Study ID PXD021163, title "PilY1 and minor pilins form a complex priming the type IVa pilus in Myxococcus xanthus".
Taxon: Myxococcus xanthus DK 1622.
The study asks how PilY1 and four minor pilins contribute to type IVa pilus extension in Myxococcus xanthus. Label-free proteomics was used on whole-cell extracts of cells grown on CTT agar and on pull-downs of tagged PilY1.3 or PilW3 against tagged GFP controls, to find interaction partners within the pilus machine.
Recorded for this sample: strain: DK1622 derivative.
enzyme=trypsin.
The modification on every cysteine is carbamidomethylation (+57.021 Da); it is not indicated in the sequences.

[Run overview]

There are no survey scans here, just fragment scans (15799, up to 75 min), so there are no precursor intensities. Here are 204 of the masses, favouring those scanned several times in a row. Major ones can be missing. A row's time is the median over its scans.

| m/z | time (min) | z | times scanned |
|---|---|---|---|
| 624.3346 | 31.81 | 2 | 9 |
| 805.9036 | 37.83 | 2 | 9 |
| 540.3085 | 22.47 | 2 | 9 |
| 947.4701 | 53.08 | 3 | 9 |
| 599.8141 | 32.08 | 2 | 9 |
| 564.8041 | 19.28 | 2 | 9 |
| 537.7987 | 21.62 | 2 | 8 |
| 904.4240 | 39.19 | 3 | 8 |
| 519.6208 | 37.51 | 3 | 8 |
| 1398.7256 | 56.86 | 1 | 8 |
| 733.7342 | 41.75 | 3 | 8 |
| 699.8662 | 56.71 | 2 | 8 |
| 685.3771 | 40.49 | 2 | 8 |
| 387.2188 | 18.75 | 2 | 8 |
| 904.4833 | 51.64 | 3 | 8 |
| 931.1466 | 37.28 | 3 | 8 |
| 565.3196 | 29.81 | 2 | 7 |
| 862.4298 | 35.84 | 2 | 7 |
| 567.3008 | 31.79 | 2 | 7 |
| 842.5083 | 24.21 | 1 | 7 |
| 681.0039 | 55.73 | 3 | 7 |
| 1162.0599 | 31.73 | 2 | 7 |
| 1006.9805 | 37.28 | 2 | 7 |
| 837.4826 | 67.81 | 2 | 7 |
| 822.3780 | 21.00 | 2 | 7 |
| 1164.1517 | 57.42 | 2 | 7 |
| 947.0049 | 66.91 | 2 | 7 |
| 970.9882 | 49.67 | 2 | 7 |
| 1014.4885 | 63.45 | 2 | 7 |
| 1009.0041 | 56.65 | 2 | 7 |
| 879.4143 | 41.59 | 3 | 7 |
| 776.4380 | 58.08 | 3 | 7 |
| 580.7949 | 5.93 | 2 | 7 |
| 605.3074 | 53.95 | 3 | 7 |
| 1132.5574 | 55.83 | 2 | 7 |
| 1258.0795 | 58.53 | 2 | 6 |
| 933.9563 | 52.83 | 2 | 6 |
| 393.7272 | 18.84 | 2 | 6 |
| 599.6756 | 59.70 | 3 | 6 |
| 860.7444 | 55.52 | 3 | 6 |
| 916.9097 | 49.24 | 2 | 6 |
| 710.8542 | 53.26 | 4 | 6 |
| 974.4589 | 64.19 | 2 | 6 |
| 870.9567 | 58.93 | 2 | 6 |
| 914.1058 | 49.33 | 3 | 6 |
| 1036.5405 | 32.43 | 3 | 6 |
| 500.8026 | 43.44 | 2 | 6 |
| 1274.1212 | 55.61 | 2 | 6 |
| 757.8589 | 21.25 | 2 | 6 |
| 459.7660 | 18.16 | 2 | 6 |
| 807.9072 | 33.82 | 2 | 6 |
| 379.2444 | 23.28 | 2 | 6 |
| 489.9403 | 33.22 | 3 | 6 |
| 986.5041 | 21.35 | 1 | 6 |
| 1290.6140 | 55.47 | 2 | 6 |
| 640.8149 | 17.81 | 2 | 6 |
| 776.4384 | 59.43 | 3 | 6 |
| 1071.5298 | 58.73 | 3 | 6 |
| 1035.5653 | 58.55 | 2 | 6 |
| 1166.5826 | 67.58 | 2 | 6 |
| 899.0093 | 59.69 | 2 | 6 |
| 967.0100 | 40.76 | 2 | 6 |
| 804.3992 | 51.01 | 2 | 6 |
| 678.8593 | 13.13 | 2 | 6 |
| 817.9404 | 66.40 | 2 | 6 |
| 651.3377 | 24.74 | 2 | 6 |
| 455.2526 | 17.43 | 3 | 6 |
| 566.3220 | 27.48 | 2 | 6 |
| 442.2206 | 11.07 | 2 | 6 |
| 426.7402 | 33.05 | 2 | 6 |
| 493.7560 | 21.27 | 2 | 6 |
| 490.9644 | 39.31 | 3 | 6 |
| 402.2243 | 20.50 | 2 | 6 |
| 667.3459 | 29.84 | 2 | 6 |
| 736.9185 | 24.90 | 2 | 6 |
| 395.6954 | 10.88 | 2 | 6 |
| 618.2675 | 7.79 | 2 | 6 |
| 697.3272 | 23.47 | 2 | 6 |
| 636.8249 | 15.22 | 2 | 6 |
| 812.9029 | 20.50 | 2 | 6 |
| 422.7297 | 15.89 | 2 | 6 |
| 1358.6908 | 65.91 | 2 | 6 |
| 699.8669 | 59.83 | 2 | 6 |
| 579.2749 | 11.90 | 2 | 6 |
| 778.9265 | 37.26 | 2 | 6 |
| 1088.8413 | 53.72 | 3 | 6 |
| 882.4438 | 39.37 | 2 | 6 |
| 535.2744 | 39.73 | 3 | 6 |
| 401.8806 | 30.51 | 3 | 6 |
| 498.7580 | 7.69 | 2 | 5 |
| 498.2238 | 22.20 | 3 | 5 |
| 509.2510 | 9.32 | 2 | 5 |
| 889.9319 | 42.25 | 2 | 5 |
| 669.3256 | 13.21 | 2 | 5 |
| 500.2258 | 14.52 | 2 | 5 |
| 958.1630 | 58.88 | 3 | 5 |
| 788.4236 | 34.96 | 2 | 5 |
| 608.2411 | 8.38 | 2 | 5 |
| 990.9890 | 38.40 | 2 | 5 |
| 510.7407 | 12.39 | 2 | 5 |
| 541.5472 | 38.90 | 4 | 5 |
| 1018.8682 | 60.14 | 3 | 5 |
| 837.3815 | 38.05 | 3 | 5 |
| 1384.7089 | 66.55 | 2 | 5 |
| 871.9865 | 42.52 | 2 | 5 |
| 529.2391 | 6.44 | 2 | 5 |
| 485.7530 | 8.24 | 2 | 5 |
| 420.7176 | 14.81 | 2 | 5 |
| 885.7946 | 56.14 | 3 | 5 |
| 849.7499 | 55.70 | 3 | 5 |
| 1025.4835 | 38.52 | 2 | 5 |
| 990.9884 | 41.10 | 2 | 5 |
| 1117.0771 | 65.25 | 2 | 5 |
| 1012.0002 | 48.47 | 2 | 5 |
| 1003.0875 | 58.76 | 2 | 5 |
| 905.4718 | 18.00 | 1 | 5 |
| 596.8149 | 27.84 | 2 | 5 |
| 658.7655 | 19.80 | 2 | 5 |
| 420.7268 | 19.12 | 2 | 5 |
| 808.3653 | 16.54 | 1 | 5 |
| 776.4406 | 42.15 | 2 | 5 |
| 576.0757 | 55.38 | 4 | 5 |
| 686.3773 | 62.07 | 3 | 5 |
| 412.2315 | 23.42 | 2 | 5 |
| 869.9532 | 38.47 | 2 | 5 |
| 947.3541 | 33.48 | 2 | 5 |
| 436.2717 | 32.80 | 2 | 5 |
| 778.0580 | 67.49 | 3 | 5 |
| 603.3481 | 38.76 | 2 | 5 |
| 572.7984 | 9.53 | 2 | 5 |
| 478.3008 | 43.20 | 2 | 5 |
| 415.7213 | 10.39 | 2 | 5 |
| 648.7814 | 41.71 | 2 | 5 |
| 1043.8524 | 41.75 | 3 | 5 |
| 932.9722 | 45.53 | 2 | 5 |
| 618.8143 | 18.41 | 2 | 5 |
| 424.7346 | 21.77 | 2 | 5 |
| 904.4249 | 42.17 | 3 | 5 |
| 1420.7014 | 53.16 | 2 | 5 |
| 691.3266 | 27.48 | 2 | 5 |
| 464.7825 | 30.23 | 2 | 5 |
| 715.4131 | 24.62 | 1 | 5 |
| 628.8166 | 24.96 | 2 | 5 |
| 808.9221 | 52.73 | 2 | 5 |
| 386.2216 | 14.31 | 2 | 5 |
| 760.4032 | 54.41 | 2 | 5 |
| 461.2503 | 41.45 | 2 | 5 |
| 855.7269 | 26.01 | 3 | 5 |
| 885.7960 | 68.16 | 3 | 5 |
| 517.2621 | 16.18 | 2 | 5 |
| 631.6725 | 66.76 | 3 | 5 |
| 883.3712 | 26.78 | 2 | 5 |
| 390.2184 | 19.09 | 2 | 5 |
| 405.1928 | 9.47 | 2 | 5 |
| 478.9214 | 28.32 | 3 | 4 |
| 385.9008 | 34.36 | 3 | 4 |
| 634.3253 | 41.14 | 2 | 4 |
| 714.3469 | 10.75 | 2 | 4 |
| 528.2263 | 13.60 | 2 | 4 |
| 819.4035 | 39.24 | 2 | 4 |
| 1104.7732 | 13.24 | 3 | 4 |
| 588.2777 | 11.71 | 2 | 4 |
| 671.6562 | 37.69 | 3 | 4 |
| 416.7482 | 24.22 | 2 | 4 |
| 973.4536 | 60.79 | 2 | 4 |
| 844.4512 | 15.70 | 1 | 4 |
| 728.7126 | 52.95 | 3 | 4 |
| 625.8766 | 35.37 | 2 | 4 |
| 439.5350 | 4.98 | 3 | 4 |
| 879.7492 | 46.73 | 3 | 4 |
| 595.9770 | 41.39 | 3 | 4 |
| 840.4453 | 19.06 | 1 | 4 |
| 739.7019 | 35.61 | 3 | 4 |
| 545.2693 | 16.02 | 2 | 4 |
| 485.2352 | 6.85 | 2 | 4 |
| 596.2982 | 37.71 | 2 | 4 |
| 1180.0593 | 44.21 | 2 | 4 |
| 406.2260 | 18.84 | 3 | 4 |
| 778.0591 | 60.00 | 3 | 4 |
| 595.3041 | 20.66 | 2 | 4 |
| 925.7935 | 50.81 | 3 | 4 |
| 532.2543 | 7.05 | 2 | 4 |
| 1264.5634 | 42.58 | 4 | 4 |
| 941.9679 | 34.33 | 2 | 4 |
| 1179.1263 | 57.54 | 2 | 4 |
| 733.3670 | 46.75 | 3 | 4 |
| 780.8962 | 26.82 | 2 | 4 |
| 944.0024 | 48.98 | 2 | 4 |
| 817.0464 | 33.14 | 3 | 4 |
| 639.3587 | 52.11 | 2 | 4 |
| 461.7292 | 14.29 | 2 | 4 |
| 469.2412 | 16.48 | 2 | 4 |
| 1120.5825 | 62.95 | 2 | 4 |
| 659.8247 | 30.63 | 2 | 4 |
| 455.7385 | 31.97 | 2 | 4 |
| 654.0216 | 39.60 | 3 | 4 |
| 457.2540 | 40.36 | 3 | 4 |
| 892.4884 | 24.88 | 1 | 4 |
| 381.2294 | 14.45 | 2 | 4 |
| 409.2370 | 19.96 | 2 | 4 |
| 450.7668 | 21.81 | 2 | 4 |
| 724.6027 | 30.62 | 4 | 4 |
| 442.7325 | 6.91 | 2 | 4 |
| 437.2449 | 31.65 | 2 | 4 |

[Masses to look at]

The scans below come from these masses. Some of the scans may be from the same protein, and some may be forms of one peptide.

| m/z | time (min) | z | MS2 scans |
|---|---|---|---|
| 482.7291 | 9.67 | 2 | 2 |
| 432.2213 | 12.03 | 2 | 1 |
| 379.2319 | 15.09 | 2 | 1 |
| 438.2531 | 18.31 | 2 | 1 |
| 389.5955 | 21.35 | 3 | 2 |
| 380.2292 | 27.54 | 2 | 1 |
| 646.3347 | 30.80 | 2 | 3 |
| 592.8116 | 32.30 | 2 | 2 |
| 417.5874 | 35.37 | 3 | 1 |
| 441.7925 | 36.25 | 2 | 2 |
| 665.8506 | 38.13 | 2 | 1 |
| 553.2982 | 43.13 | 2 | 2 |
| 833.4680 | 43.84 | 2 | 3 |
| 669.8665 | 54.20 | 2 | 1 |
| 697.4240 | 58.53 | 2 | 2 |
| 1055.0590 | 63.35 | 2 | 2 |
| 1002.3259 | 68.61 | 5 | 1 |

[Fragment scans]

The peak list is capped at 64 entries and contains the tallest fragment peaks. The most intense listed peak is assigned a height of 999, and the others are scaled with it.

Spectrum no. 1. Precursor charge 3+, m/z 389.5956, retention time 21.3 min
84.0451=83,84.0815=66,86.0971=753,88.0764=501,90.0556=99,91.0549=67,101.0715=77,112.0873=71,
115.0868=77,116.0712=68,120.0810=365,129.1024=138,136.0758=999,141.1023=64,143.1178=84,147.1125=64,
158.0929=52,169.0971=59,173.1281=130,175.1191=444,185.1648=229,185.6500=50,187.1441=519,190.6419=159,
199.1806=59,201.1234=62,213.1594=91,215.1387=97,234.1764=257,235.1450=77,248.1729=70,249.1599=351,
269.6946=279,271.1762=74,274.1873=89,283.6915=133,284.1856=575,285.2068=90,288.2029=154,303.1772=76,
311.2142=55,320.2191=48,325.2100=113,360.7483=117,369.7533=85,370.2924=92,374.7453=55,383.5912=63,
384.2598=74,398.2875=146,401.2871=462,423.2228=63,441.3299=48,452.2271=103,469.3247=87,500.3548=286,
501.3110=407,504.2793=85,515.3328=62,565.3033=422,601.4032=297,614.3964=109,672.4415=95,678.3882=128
Suggested sequence: RKLPATVLIR
Estimated confidence: firm, 99%
Protein: DNA-directed RNA polymerase subunit beta (rpoB, Q1D7U3)
Matched peaks:
175.1191 → y1 +R
288.2029 → y2 +I
401.2871 → y3 +L
500.3548 → y4 +V
601.4032 → y5 +T
672.4415 → y6 +A
285.2068 → b2 +RK
398.2875 → b3 +L
248.1729 → b4²⁺ +P
283.6915 → b5²⁺ +A
158.0929 → y1-NH3
271.1762 → y2-NH3
384.2598 → y3-NH3
190.6419 → b3-H2O²⁺
325.2100 → b6-H2O²⁺
374.7453 → b7-H2O²⁺
370.2924 → a3
383.5912 → p-H2O³⁺
84.0815 → immonium K-NH3
86.0971 → immonium L/I
112.0873 → immonium R-NH3

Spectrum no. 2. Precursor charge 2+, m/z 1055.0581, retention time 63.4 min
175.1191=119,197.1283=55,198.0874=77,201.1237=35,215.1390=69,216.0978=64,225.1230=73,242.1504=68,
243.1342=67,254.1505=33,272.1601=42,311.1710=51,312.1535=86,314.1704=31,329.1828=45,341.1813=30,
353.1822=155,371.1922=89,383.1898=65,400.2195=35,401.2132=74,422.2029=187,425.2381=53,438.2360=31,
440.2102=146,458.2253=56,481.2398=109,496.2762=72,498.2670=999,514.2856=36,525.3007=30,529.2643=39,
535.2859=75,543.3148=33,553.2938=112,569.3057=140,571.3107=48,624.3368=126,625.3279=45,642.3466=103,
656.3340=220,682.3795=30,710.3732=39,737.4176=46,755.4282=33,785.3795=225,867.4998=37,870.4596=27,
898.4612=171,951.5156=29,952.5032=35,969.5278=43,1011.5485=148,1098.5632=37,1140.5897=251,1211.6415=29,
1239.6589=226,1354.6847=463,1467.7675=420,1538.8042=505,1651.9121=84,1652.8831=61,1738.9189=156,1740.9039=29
Suggested sequence: ELQSLALDVELLESAPPER
Estimated confidence: firm, 99%
Protein: DNA-directed RNA polymerase subunit beta (rpoB, Q1D7U3)
Matched peaks:
175.1191 → y1 +R
401.2132 → y3 +PE
498.2670 → y4 +P
569.3057 → y5 +A
656.3340 → y6 +S
785.3795 → y7 +E
898.4612 → y8 +L
1011.5485 → y9 +L
1140.5897 → y10 +E
1239.6589 → y11 +V
1354.6847 → y12 +D
1467.7675 → y13 +L
1538.8042 → y14 +A
1738.9189 → y16 +SL
243.1342 → b2 +EL
371.1922 → b3 +Q
458.2253 → b4 +S
571.3107 → b5 +L
642.3466 → b6 +A
755.4282 → b7 +L
870.4596 → b8 +D
969.5278 → b9 +V
1098.5632 → b10 +E
1211.6415 → b11 +L
481.2398 → y4-NH3
225.1230 → b2-H2O
353.1822 → b3-H2O
440.2102 → b4-H2O
553.2938 → b5-H2O
624.3368 → b6-H2O
737.4176 → b7-H2O
951.5156 → b9-H2O
952.5032 → b9-NH3
215.1390 → a2
543.3148 → a5
198.0874 → internal-QS-H2O
201.1237 → internal-SL
216.0978 → internal-QS
242.1504 → internal-LQ
254.1505 → internal-SLA-H2O
272.1601 → internal-SLA
311.1710 → internal-LQS-H2O
329.1828 → internal-LQS
400.2195 → internal-QSLA

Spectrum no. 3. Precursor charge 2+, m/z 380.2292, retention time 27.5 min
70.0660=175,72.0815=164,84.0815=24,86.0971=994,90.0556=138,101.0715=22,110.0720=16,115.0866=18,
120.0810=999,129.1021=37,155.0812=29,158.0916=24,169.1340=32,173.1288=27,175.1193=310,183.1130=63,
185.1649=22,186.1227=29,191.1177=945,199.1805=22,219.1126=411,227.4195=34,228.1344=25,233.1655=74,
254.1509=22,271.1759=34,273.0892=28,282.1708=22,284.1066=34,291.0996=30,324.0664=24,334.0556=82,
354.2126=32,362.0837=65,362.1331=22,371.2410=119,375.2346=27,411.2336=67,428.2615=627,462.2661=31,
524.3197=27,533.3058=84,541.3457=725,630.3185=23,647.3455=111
Suggested sequence: AFLGPVR
Estimated confidence: firm, 98%
Protein: Carboxypeptidase regulatory-like domain-containing protein (MXAN_1927, Q1DB02)
Matched peaks:
175.1193 → y1 +R
371.2410 → y3 +PV
428.2615 → y4 +G
541.3457 → y5 +L
271.1759 → y5²⁺
219.1126 → b2 +AF
158.0916 → y1-NH3
354.2126 → y3-NH3
411.2336 → y4-NH3
524.3197 → y5-NH3
191.1177 → a2
155.0812 → internal-GP
254.1509 → internal-GPV
70.0660 → immonium P
72.0815 → immonium V
86.0971 → immonium L/I
120.0810 → immonium F

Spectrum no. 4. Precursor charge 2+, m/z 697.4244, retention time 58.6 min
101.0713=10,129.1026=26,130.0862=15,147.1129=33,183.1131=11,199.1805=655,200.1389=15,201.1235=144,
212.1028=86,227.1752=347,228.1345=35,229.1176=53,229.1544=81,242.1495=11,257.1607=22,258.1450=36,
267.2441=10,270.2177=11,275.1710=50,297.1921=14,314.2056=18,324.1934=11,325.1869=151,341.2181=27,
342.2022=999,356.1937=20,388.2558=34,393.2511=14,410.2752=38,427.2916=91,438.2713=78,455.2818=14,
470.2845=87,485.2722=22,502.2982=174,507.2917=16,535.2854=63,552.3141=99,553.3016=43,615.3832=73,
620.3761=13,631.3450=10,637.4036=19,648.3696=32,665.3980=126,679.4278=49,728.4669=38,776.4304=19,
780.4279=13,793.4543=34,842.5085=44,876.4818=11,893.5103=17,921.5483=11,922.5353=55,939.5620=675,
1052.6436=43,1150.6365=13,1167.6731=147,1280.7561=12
Suggested sequence: IIDIPNLINIQK
Estimated confidence: firm, 99%
Protein: DNA-directed RNA polymerase subunit beta (rpoB, Q1D7U3)
Matched peaks:
147.1129 → y1 +K
275.1710 → y2 +Q
388.2558 → y3 +I
502.2982 → y4 +N
615.3832 → y5 +I
728.4669 → y6 +L
842.5085 → y7 +N
939.5620 → y8 +P
470.2845 → y8²⁺
1052.6436 → y9 +I
1167.6731 → y10 +D
1280.7561 → y11 +I
227.1752 → b2 +II
342.2022 → b3 +D
455.2818 → b4 +I
129.1026 → y1-H2O
130.0862 → y1-NH3
257.1607 → y2-H2O
258.1450 → y2-NH3
485.2722 → y4-NH3
922.5353 → y8-NH3
1150.6365 → y10-NH3
324.1934 → b3-H2O
648.3696 → b6-H2O
199.1805 → a2
314.2056 → a3
427.2916 → a4
200.1389 → internal-NL-CO
201.1235 → internal-ID-CO
212.1028 → internal-PN
228.1345 → internal-NL
229.1176 → internal-ID
242.1495 → internal-IQ
325.1869 → internal-IPN
341.2181 → internal-NLI
356.1937 → internal-NIQ
438.2713 → internal-IPNL
552.3141 → internal-PNLIN
665.3980 → internal-PNLINI
101.0713 → immonium Q

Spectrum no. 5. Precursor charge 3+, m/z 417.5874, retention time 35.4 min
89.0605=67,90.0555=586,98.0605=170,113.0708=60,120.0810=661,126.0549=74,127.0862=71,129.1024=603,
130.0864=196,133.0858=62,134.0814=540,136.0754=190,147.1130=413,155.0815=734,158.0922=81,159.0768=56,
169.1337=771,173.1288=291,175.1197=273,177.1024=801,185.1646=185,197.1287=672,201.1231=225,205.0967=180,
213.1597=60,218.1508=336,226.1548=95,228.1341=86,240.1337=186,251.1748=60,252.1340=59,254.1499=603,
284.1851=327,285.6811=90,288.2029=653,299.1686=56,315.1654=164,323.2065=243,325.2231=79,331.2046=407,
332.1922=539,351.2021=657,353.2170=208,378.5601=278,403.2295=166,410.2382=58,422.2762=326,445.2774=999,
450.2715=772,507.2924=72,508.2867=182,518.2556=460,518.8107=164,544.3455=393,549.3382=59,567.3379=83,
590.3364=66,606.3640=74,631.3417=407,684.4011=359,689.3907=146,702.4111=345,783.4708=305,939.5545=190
Suggested sequence: VPPGVVGTVINAK
Estimated confidence: firm, 98%
Protein: DNA-directed RNA polymerase subunit beta (rpoB, Q1D7U3)
Matched peaks:
147.1130 → y1 +K
218.1508 → y2 +A
332.1922 → y3 +N
445.2774 → y4 +I
544.3455 → y5 +V
323.2065 → y6²⁺ +T
702.4111 → y7 +G
197.1287 → b2 +VP
351.2021 → b4 +PG
450.2715 → b5 +V
549.3382 → b6 +V
606.3640 → b7 +G
129.1024 → y1-H2O
130.0864 → y1-NH3
201.1231 → y2-NH3
315.1654 → y3-NH3
684.4011 → y7-H2O
783.4708 → y8-H2O
939.5545 → y10-H2O
518.8107 → y11-H2O²⁺
567.3379 → y12-H2O²⁺
689.3907 → b8-H2O
169.1337 → a2
422.2762 → a5
127.0862 → internal-PG-CO
155.0815 → internal-PG
159.0768 → internal-GT
185.1646 → internal-VI-CO
213.1597 → internal-VI
228.1341 → internal-IN
252.1340 → internal-PPG
254.1499 → internal-PGV
353.2170 → internal-PGVV
410.2382 → internal-PGVVG
507.2924 → internal-PPGVVG

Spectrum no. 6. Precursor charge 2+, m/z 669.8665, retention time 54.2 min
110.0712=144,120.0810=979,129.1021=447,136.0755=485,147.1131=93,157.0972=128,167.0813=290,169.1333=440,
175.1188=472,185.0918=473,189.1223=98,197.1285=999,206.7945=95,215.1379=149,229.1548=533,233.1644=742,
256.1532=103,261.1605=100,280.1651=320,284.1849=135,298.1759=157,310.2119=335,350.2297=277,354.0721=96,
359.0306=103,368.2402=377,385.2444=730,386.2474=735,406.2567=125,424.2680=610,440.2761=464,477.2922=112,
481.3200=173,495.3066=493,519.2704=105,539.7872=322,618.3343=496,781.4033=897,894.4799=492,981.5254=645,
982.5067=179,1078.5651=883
Suggested sequence: IFPSIYVNMVR
Estimated confidence: firm, 99%
Protein: General secretion pathway protein F (gspF, Q1D9E2)
Matched peaks:
175.1188 → y1 +R
519.2704 → y4 +NMV
618.3343 → y5 +V
781.4033 → y6 +Y
894.4799 → y7 +I
981.5254 → y8 +S
1078.5651 → y9 +P
539.7872 → y9²⁺
261.1605 → b2 +IF
233.1644 → a2
157.0972 → internal-PS-CO
167.0813 → internal-PS-H2O
185.0918 → internal-PS
280.1651 → internal-PSI-H2O
298.1759 → internal-PSI
120.0810 → immonium F
136.0755 → immonium Y

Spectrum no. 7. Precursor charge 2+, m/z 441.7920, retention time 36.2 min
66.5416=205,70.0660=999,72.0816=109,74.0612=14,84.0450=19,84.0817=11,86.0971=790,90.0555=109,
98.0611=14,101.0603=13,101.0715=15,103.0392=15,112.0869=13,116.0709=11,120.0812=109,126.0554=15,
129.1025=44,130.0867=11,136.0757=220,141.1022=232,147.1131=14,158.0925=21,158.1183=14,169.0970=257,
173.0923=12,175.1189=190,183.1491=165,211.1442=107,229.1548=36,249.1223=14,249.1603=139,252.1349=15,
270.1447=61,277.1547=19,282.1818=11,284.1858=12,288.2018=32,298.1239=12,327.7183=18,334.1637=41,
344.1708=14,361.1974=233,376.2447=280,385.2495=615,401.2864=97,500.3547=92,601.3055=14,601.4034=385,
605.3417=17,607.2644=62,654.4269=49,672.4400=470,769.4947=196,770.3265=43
Compared with scan 1, this peptide measures about 284.20 Da lighter. Recurring here: that scan's y1, y2, y3, y4, y5 and y6.
Suggested sequence: LPATVLIR
Estimated confidence: firm, 99%
Protein: DNA-directed RNA polymerase subunit beta (rpoB, Q1D7U3)
Matched peaks:
175.1189 → y1 +R
288.2018 → y2 +I
401.2864 → y3 +L
500.3547 → y4 +V
601.4034 → y5 +T
672.4400 → y6 +A
769.4947 → y7 +P
385.2495 → y7²⁺
211.1442 → b2 +LP
282.1818 → b3 +A
158.0925 → y1-NH3
654.4269 → y6-H2O
327.7183 → y6-H2O²⁺
376.2447 → y7-H2O²⁺
183.1491 → a2
141.1022 → internal-PA-CO
169.0970 → internal-PA
173.0923 → internal-AT
252.1349 → internal-PAT-H2O
270.1447 → internal-PAT
70.0660 → immonium P
72.0816 → immonium V
74.0612 → immonium T
86.0971 → immonium L/I
112.0869 → immonium R-NH3

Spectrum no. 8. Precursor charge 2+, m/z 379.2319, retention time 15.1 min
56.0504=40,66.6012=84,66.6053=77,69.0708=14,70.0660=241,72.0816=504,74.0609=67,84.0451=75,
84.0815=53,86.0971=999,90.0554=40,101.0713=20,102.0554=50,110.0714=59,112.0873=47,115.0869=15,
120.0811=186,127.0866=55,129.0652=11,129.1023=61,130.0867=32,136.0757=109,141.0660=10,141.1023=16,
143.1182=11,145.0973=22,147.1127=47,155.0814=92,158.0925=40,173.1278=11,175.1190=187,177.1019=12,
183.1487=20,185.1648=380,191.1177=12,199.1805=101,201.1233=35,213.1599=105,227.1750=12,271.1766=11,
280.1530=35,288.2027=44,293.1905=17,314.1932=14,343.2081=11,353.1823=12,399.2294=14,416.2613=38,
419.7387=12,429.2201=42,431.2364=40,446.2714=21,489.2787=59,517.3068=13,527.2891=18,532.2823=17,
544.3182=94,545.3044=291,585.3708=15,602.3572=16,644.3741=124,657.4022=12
Suggested sequence: LVEAVAR
Estimated confidence: good, 85%
Protein: 3-deoxy-8-phosphooctulonate synthase (kdsA, Q1DDB8)
Matched peaks:
175.1190 → y1 +R
416.2613 → y4 +AVA
545.3044 → y5 +E
644.3741 → y6 +V
213.1599 → b2 +LV
158.0925 → y1-NH3
527.2891 → y5-H2O
185.1648 → a2
72.0816 → immonium V
84.0451 → immonium E-H2O
86.0971 → immonium L/I
102.0554 → immonium E
112.0873 → immonium R-NH3

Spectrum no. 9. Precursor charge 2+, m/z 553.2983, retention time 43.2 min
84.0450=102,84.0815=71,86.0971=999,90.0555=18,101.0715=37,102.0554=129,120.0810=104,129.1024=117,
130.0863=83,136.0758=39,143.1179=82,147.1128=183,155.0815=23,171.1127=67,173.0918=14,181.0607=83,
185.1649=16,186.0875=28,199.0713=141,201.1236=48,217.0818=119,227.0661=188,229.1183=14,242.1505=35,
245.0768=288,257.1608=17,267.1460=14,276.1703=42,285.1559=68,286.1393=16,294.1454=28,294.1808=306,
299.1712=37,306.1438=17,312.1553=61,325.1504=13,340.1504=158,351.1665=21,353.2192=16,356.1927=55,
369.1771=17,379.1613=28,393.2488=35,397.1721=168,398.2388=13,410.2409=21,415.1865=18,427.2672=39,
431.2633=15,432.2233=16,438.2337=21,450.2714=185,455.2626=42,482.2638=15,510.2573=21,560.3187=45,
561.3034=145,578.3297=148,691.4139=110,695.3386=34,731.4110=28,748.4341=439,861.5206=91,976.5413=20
Suggested sequence: EDLGLQGVFK
Estimated confidence: firm, 99%
Protein: DNA-directed RNA polymerase subunit beta (rpoB, Q1D7U3)
Matched peaks:
147.1128 → y1 +K
294.1808 → y2 +F
393.2488 → y3 +V
450.2714 → y4 +G
578.3297 → y5 +Q
691.4139 → y6 +L
748.4341 → y7 +G
861.5206 → y8 +L
431.2633 → y8²⁺
976.5413 → y9 +D
245.0768 → b2 +ED
415.1865 → b4 +LG
129.1024 → y1-H2O
130.0863 → y1-NH3
276.1703 → y2-H2O
561.3034 → y5-NH3
731.4110 → y7-NH3
227.0661 → b2-H2O
340.1504 → b3-H2O
397.1721 → b4-H2O
510.2573 → b5-H2O
695.3386 → b7-H2O
102.0554 → a1
217.0818 → a2
143.1179 → internal-LG-CO
171.1127 → internal-LG
186.0875 → internal-QG
201.1236 → internal-DL-CO
229.1183 → internal-DL
242.1505 → internal-LQ
285.1559 → internal-QGV
286.1393 → internal-DLG
299.1712 → internal-GLQ
356.1927 → internal-GLQG
398.2388 → internal-LQGV
432.2233 → internal-QGVF
84.0450 → immonium E-H2O
84.0815 → immonium K-NH3
86.0971 → immonium L/I
101.0715 → immonium Q
120.0810 → immonium F

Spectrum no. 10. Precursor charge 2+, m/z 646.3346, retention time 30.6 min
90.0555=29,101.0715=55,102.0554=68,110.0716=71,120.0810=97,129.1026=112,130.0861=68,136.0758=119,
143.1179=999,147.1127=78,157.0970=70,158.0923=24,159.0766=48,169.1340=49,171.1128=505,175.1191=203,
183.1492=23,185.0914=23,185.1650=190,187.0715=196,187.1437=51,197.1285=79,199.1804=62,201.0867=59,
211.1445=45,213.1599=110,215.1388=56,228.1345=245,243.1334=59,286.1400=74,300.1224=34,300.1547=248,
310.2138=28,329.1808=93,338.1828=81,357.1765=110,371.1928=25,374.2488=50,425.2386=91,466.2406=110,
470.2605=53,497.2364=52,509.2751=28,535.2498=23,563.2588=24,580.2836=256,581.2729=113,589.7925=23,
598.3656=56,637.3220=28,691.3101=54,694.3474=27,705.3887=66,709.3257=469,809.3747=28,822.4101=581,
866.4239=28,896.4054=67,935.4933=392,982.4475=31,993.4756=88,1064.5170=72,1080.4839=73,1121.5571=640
Suggested sequence: AVGELLENQYR
Estimated confidence: firm, 99%
Protein: DNA-directed RNA polymerase subunit beta (rpoB, Q1D7U3)
Matched peaks:
175.1191 → y1 +R
338.1828 → y2 +Y
466.2406 → y3 +Q
580.2836 → y4 +N
709.3257 → y5 +E
822.4101 → y6 +L
935.4933 → y7 +L
1121.5571 → y9 +GE
171.1128 → b2 +AV
228.1345 → b3 +G
357.1765 → b4 +E
470.2605 → b5 +L
158.0923 → y1-NH3
563.2588 → y4-NH3
691.3101 → y5-H2O
143.1179 → a2
329.1808 → a4
129.1026 → internal-VG-CO
157.0970 → internal-VG
159.0766 → internal-GE-CO
187.0715 → internal-GE
215.1388 → internal-EL-CO
243.1334 → internal-EL
286.1400 → internal-VGE
300.1547 → internal-GEL
101.0715 → immonium Q
102.0554 → immonium E
136.0758 → immonium Y

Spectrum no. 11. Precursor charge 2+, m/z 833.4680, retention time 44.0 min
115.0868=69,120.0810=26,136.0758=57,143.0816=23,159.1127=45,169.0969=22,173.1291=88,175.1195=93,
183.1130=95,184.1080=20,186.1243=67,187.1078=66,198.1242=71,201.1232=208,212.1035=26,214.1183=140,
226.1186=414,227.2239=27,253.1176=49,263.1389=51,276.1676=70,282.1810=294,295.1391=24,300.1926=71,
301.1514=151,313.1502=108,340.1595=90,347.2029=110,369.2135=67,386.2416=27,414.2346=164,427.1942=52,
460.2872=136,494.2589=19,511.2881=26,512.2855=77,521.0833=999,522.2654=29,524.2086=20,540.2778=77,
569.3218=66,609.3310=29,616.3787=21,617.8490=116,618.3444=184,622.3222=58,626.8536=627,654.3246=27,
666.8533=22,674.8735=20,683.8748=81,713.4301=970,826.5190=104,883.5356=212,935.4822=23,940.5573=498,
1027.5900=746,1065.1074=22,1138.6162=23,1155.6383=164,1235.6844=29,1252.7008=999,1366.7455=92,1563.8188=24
Suggested sequence: LSVNPQSGGLPGVLATR
Estimated confidence: good, 90%
Protein: TonB-dependent transporter Oar (oar, P38370)
Matched peaks:
175.1195 → y1 +R
276.1676 → y2 +T
347.2029 → y3 +A
460.2872 → y4 +L
616.3787 → y6 +GV
713.4301 → y7 +P
826.5190 → y8 +L
883.5356 → y9 +G
940.5573 → y10 +G
1027.5900 → y11 +S
1155.6383 → y12 +Q
1252.7008 → y13 +P
626.8536 → y13²⁺
1366.7455 → y14 +N
683.8748 → y14²⁺
201.1232 → b2 +LS
300.1926 → b3 +V
414.2346 → b4 +N
511.2881 → b5 +P
1138.6162 → y12-NH3
569.3218 → y12-H2O²⁺
1235.6844 → y13-NH3
617.8490 → y13-H2O²⁺
618.3444 → y13-NH3²⁺
674.8735 → y14-H2O²⁺
183.1130 → b2-H2O
282.1810 → b3-H2O
494.2589 → b5-NH3
622.3222 → b6-NH3
173.1291 → a2
386.2416 → a4
159.1127 → internal-SV-CO
169.0969 → internal-SV-H2O
184.1080 → internal-NP-CO
186.1243 → internal-VN-CO
187.1078 → internal-SV
198.1242 → internal-PQ-CO
212.1035 → internal-NP
214.1183 → internal-VN
226.1186 → internal-PQ
295.1391 → internal-PQS-H2O
301.1514 → internal-SVN
313.1502 → internal-PQS
340.1595 → internal-NPQ
427.1942 → internal-NPQS
540.2778 → internal-PQSGGL

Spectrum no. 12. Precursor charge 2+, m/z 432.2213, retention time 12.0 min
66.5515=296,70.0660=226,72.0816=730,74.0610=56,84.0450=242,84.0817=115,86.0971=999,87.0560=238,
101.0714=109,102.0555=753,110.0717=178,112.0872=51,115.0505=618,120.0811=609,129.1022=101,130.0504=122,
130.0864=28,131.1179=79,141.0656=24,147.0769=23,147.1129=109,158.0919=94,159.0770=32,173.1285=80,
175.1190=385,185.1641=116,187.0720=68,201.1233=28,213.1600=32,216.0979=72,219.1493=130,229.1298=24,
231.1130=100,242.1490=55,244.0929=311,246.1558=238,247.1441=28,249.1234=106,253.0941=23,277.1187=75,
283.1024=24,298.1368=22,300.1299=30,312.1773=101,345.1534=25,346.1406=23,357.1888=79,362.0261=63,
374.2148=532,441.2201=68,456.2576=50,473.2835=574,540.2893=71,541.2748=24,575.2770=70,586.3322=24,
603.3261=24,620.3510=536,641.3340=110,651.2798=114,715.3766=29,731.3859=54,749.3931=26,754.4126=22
Suggested sequence: GGEFVQAR
Estimated confidence: firm, 99%
Protein: DNA-directed RNA polymerase subunit beta (rpoB, Q1D7U3)
Matched peaks:
175.1190 → y1 +R
246.1558 → y2 +A
374.2148 → y3 +Q
473.2835 → y4 +V
620.3510 → y5 +F
749.3931 → y6 +E
115.0505 → b2 +GG
244.0929 → b3 +E
158.0919 → y1-NH3
229.1298 → y2-NH3
357.1888 → y3-NH3
456.2576 → y4-NH3
603.3261 → y5-NH3
731.3859 → y6-H2O
87.0560 → a2
216.0979 → a3
159.0770 → internal-GE-CO
187.0720 → internal-GE
219.1493 → internal-FV-CO
247.1441 → internal-FV
249.1234 → internal-EF-CO
277.1187 → internal-EF
72.0816 → immonium V
84.0450 → immonium E-H2O
101.0714 → immonium Q
102.0555 → immonium E
112.0872 → immonium R-NH3
120.0811 → immonium F

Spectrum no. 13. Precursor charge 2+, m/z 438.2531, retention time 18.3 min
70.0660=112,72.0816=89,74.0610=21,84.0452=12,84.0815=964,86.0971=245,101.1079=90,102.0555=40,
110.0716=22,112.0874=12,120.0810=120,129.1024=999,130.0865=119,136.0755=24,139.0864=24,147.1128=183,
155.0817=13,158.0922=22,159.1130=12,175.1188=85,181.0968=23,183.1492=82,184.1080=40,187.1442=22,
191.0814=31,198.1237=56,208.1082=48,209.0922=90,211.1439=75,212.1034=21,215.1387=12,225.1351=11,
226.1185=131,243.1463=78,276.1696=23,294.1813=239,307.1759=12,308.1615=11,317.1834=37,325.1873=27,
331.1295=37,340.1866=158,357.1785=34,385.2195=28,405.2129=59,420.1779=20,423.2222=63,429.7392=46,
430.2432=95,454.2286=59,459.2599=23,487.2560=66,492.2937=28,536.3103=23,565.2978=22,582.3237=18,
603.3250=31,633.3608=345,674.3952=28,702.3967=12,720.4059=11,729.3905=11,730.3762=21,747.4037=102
Suggested sequence: KNPLEFK
Estimated confidence: firm, 99%
Protein: DNA-directed RNA polymerase subunit beta (rpoB, Q1D7U3)
Matched peaks:
147.1128 → y1 +K
294.1813 → y2 +F
423.2222 → y3 +E
536.3103 → y4 +L
633.3608 → y5 +P
317.1834 → y5²⁺
747.4037 → y6 +N
243.1463 → b2 +KN
582.3237 → b5 +PLE
729.3905 → b6 +F
129.1024 → y1-H2O
130.0865 → y1-NH3
276.1696 → y2-H2O
405.2129 → y3-H2O
730.3762 → y6-NH3
225.1351 → b2-H2O
226.1185 → b2-NH3
565.2978 → b5-NH3
101.1079 → a1
429.7392 → p-NH3²⁺
325.1873 → internal-NPL
340.1866 → internal-PLE
454.2286 → internal-NPLE
487.2560 → internal-PLEF
70.0660 → immonium P
84.0452 → immonium E-H2O
84.0815 → immonium K-NH3
86.0971 → immonium L/I
102.0555 → immonium E
120.0810 → immonium F
Likely co-fragmented peptide: RIDAFVR, charge 2, m/z 438.75; its peaks: y1 175.1188, b3 385.2195, y4 492.2937, b5 603.3250, b6 702.3967, y6 720.4059

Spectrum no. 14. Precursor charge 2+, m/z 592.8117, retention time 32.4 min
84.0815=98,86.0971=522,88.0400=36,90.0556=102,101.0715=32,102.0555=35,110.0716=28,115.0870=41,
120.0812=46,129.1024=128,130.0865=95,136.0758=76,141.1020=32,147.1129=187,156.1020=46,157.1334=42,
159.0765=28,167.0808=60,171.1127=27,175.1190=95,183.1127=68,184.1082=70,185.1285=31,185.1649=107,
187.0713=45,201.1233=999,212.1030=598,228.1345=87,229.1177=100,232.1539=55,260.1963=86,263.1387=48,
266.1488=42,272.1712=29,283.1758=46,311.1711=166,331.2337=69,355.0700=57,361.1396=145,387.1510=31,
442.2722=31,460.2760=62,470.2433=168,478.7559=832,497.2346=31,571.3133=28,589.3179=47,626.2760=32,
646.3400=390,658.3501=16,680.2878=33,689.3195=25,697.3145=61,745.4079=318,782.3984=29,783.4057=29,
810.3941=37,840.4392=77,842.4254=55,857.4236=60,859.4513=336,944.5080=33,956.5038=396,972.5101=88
Suggested sequence: DIPNVGEEALK
Estimated confidence: firm, 99%
Protein: DNA-directed RNA polymerase subunit beta (rpoB, Q1D7U3)
Matched peaks:
147.1129 → y1 +K
260.1963 → y2 +L
331.2337 → y3 +A
460.2760 → y4 +E
589.3179 → y5 +E
646.3400 → y6 +G
745.4079 → y7 +V
859.4513 → y8 +N
956.5038 → y9 +P
478.7559 → y9²⁺
229.1177 → b2 +DI
129.1024 → y1-H2O
130.0865 → y1-NH3
571.3133 → y5-H2O
842.4254 → y8-NH3
470.2433 → y9-NH3²⁺
88.0400 → a1
201.1233 → a2
157.1334 → internal-AL-CO
159.0765 → internal-GE-CO
184.1082 → internal-PN-CO
185.1285 → internal-AL
187.0713 → internal-GE
212.1030 → internal-PN
311.1711 → internal-PNV
387.1510 → internal-GEEA
497.2346 → internal-PNVGE
626.2760 → internal-PNVGEE
84.0815 → immonium K-NH3
86.0971 → immonium L/I
102.0555 → immonium E

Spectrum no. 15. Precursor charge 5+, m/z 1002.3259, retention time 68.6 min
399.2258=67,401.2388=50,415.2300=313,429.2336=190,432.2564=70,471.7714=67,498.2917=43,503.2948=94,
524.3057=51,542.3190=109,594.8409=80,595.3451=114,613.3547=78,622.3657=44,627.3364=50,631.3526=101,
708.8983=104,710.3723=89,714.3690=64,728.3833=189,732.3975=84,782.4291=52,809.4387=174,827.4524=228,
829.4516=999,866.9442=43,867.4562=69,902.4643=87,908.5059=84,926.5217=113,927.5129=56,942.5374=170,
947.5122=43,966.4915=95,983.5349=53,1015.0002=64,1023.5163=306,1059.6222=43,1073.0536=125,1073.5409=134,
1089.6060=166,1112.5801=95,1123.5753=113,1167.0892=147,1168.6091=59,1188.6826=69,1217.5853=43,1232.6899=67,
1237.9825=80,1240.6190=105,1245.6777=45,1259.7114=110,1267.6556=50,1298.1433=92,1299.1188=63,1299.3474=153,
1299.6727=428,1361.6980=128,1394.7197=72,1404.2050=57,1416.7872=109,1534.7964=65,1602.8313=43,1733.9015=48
Suggested sequence: unknown

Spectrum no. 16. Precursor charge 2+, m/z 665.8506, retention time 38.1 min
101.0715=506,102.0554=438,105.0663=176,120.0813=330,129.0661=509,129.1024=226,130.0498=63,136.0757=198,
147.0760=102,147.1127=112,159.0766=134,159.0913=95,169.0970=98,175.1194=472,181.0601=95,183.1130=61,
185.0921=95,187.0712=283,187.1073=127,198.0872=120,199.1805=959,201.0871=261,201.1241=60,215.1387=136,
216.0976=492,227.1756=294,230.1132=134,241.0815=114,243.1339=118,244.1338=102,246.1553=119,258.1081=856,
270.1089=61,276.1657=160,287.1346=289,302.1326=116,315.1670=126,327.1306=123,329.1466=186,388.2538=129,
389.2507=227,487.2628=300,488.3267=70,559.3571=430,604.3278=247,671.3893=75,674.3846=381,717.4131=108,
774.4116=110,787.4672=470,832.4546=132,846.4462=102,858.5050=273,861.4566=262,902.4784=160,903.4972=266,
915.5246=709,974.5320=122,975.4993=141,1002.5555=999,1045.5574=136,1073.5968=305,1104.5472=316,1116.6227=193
Suggested sequence: AGEASGALDAVLTR
Estimated confidence: firm, 99%
Protein: General secretion pathway protein F (gspF, Q1D9E2)
Matched peaks:
175.1194 → y1 +R
276.1657 → y2 +T
389.2507 → y3 +L
559.3571 → y5 +AV
674.3846 → y6 +D
787.4672 → y7 +L
858.5050 → y8 +A
915.5246 → y9 +G
1002.5555 → y10 +S
1073.5968 → y11 +A
129.0661 → b2 +AG
258.1081 → b3 +E
329.1466 → b4 +A
101.0715 → a2
230.1132 → a3
159.0766 → internal-AS
187.0712 → internal-GE
198.0872 → internal-ASG-H2O
201.0871 → internal-EA
215.1387 → internal-LT
216.0976 → internal-ASG
287.1346 → internal-ASGA
102.0554 → immonium E

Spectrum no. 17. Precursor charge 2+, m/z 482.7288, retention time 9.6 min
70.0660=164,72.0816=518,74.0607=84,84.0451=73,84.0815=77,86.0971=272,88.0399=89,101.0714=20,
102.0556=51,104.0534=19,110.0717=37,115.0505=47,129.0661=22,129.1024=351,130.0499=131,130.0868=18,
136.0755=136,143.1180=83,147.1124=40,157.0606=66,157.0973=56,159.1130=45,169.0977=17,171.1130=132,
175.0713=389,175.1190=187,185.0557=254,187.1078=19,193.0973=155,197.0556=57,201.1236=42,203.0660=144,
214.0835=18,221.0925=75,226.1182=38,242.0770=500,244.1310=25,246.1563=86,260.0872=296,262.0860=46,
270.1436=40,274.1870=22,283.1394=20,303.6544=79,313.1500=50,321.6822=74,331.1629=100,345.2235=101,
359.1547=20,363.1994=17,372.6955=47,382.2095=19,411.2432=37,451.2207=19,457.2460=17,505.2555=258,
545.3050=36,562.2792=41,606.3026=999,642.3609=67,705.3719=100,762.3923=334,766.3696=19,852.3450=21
Suggested sequence: DSGVTCVAR
Estimated confidence: firm, 99%
Protein: DNA-directed RNA polymerase subunit beta (rpoB, Q1D7U3)
Matched peaks:
175.1190 → y1 +R
246.1563 → y2 +A
345.2235 → y3 +V
505.2555 → y4 +C
606.3026 → y5 +T
303.6544 → y5²⁺
705.3719 → y6 +V
762.3923 → y7 +G
203.0660 → b2 +DS
260.0872 → b3 +G
359.1547 → b4 +V
372.6955 → y7-H2O²⁺
185.0557 → b2-H2O
242.0770 → b3-H2O
88.0399 → a1
175.0713 → a2
331.1629 → a4
129.1024 → internal-GV-CO
143.1180 → internal-VA-CO
157.0973 → internal-GV
171.1130 → internal-VA
201.1236 → internal-VT
226.1182 → internal-SGV-H2O
244.1310 → internal-SGV
262.0860 → internal-TC
72.0816 → immonium V
74.0607 → immonium T

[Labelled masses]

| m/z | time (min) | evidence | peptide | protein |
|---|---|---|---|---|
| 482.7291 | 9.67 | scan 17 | DSGVTCVAR | rpoB |
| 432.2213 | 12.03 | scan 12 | GGEFVQAR | rpoB |
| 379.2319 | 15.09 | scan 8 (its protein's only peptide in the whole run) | LVEAVAR | kdsA (rests on one peptide) |
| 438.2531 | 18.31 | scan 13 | KNPLEFK | rpoB |
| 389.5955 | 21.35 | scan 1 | RKLPATVLIR | rpoB |
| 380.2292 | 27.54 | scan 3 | AFLGPVR | Carboxypeptidase regulatory-like domain-containing protein (Q1DB02) |
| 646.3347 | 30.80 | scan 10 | AVGELLENQYR | rpoB |
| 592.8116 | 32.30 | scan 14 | DIPNVGEEALK | rpoB |
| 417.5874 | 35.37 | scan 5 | VPPGVVGTVINAK | rpoB |
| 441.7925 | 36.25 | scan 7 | LPATVLIR | rpoB |
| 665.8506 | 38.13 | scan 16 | AGEASGALDAVLTR | gspF |
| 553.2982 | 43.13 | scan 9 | EDLGLQGVFK | rpoB |
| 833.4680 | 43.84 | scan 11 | LSVNPQSGGLPGVLATR | oar |
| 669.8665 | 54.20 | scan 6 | IFPSIYVNMVR | gspF |
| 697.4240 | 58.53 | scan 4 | IIDIPNLINIQK | rpoB |
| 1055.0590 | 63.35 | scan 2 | ELQSLALDVELLESAPPER | rpoB |
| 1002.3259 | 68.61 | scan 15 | unknown | - |

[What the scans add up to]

- Scans 1, 2, 4, 5, 7, 9, 10, 12, 13, 14 and 17: 11 peptides of DNA-directed RNA polymerase subunit beta (rpoB, Q1D7U3). These scans cover residues 21-32, 49-58, 208-217, 228-234, 477-487, 661-668, 733-741, 876-886, 943-955 and 1367-1385 of its 1408 residues.
- Scans 6 and 16: 2 peptides of General secretion pathway protein F (gspF, Q1D9E2). These scans cover residues 141-165 of its 418 residues.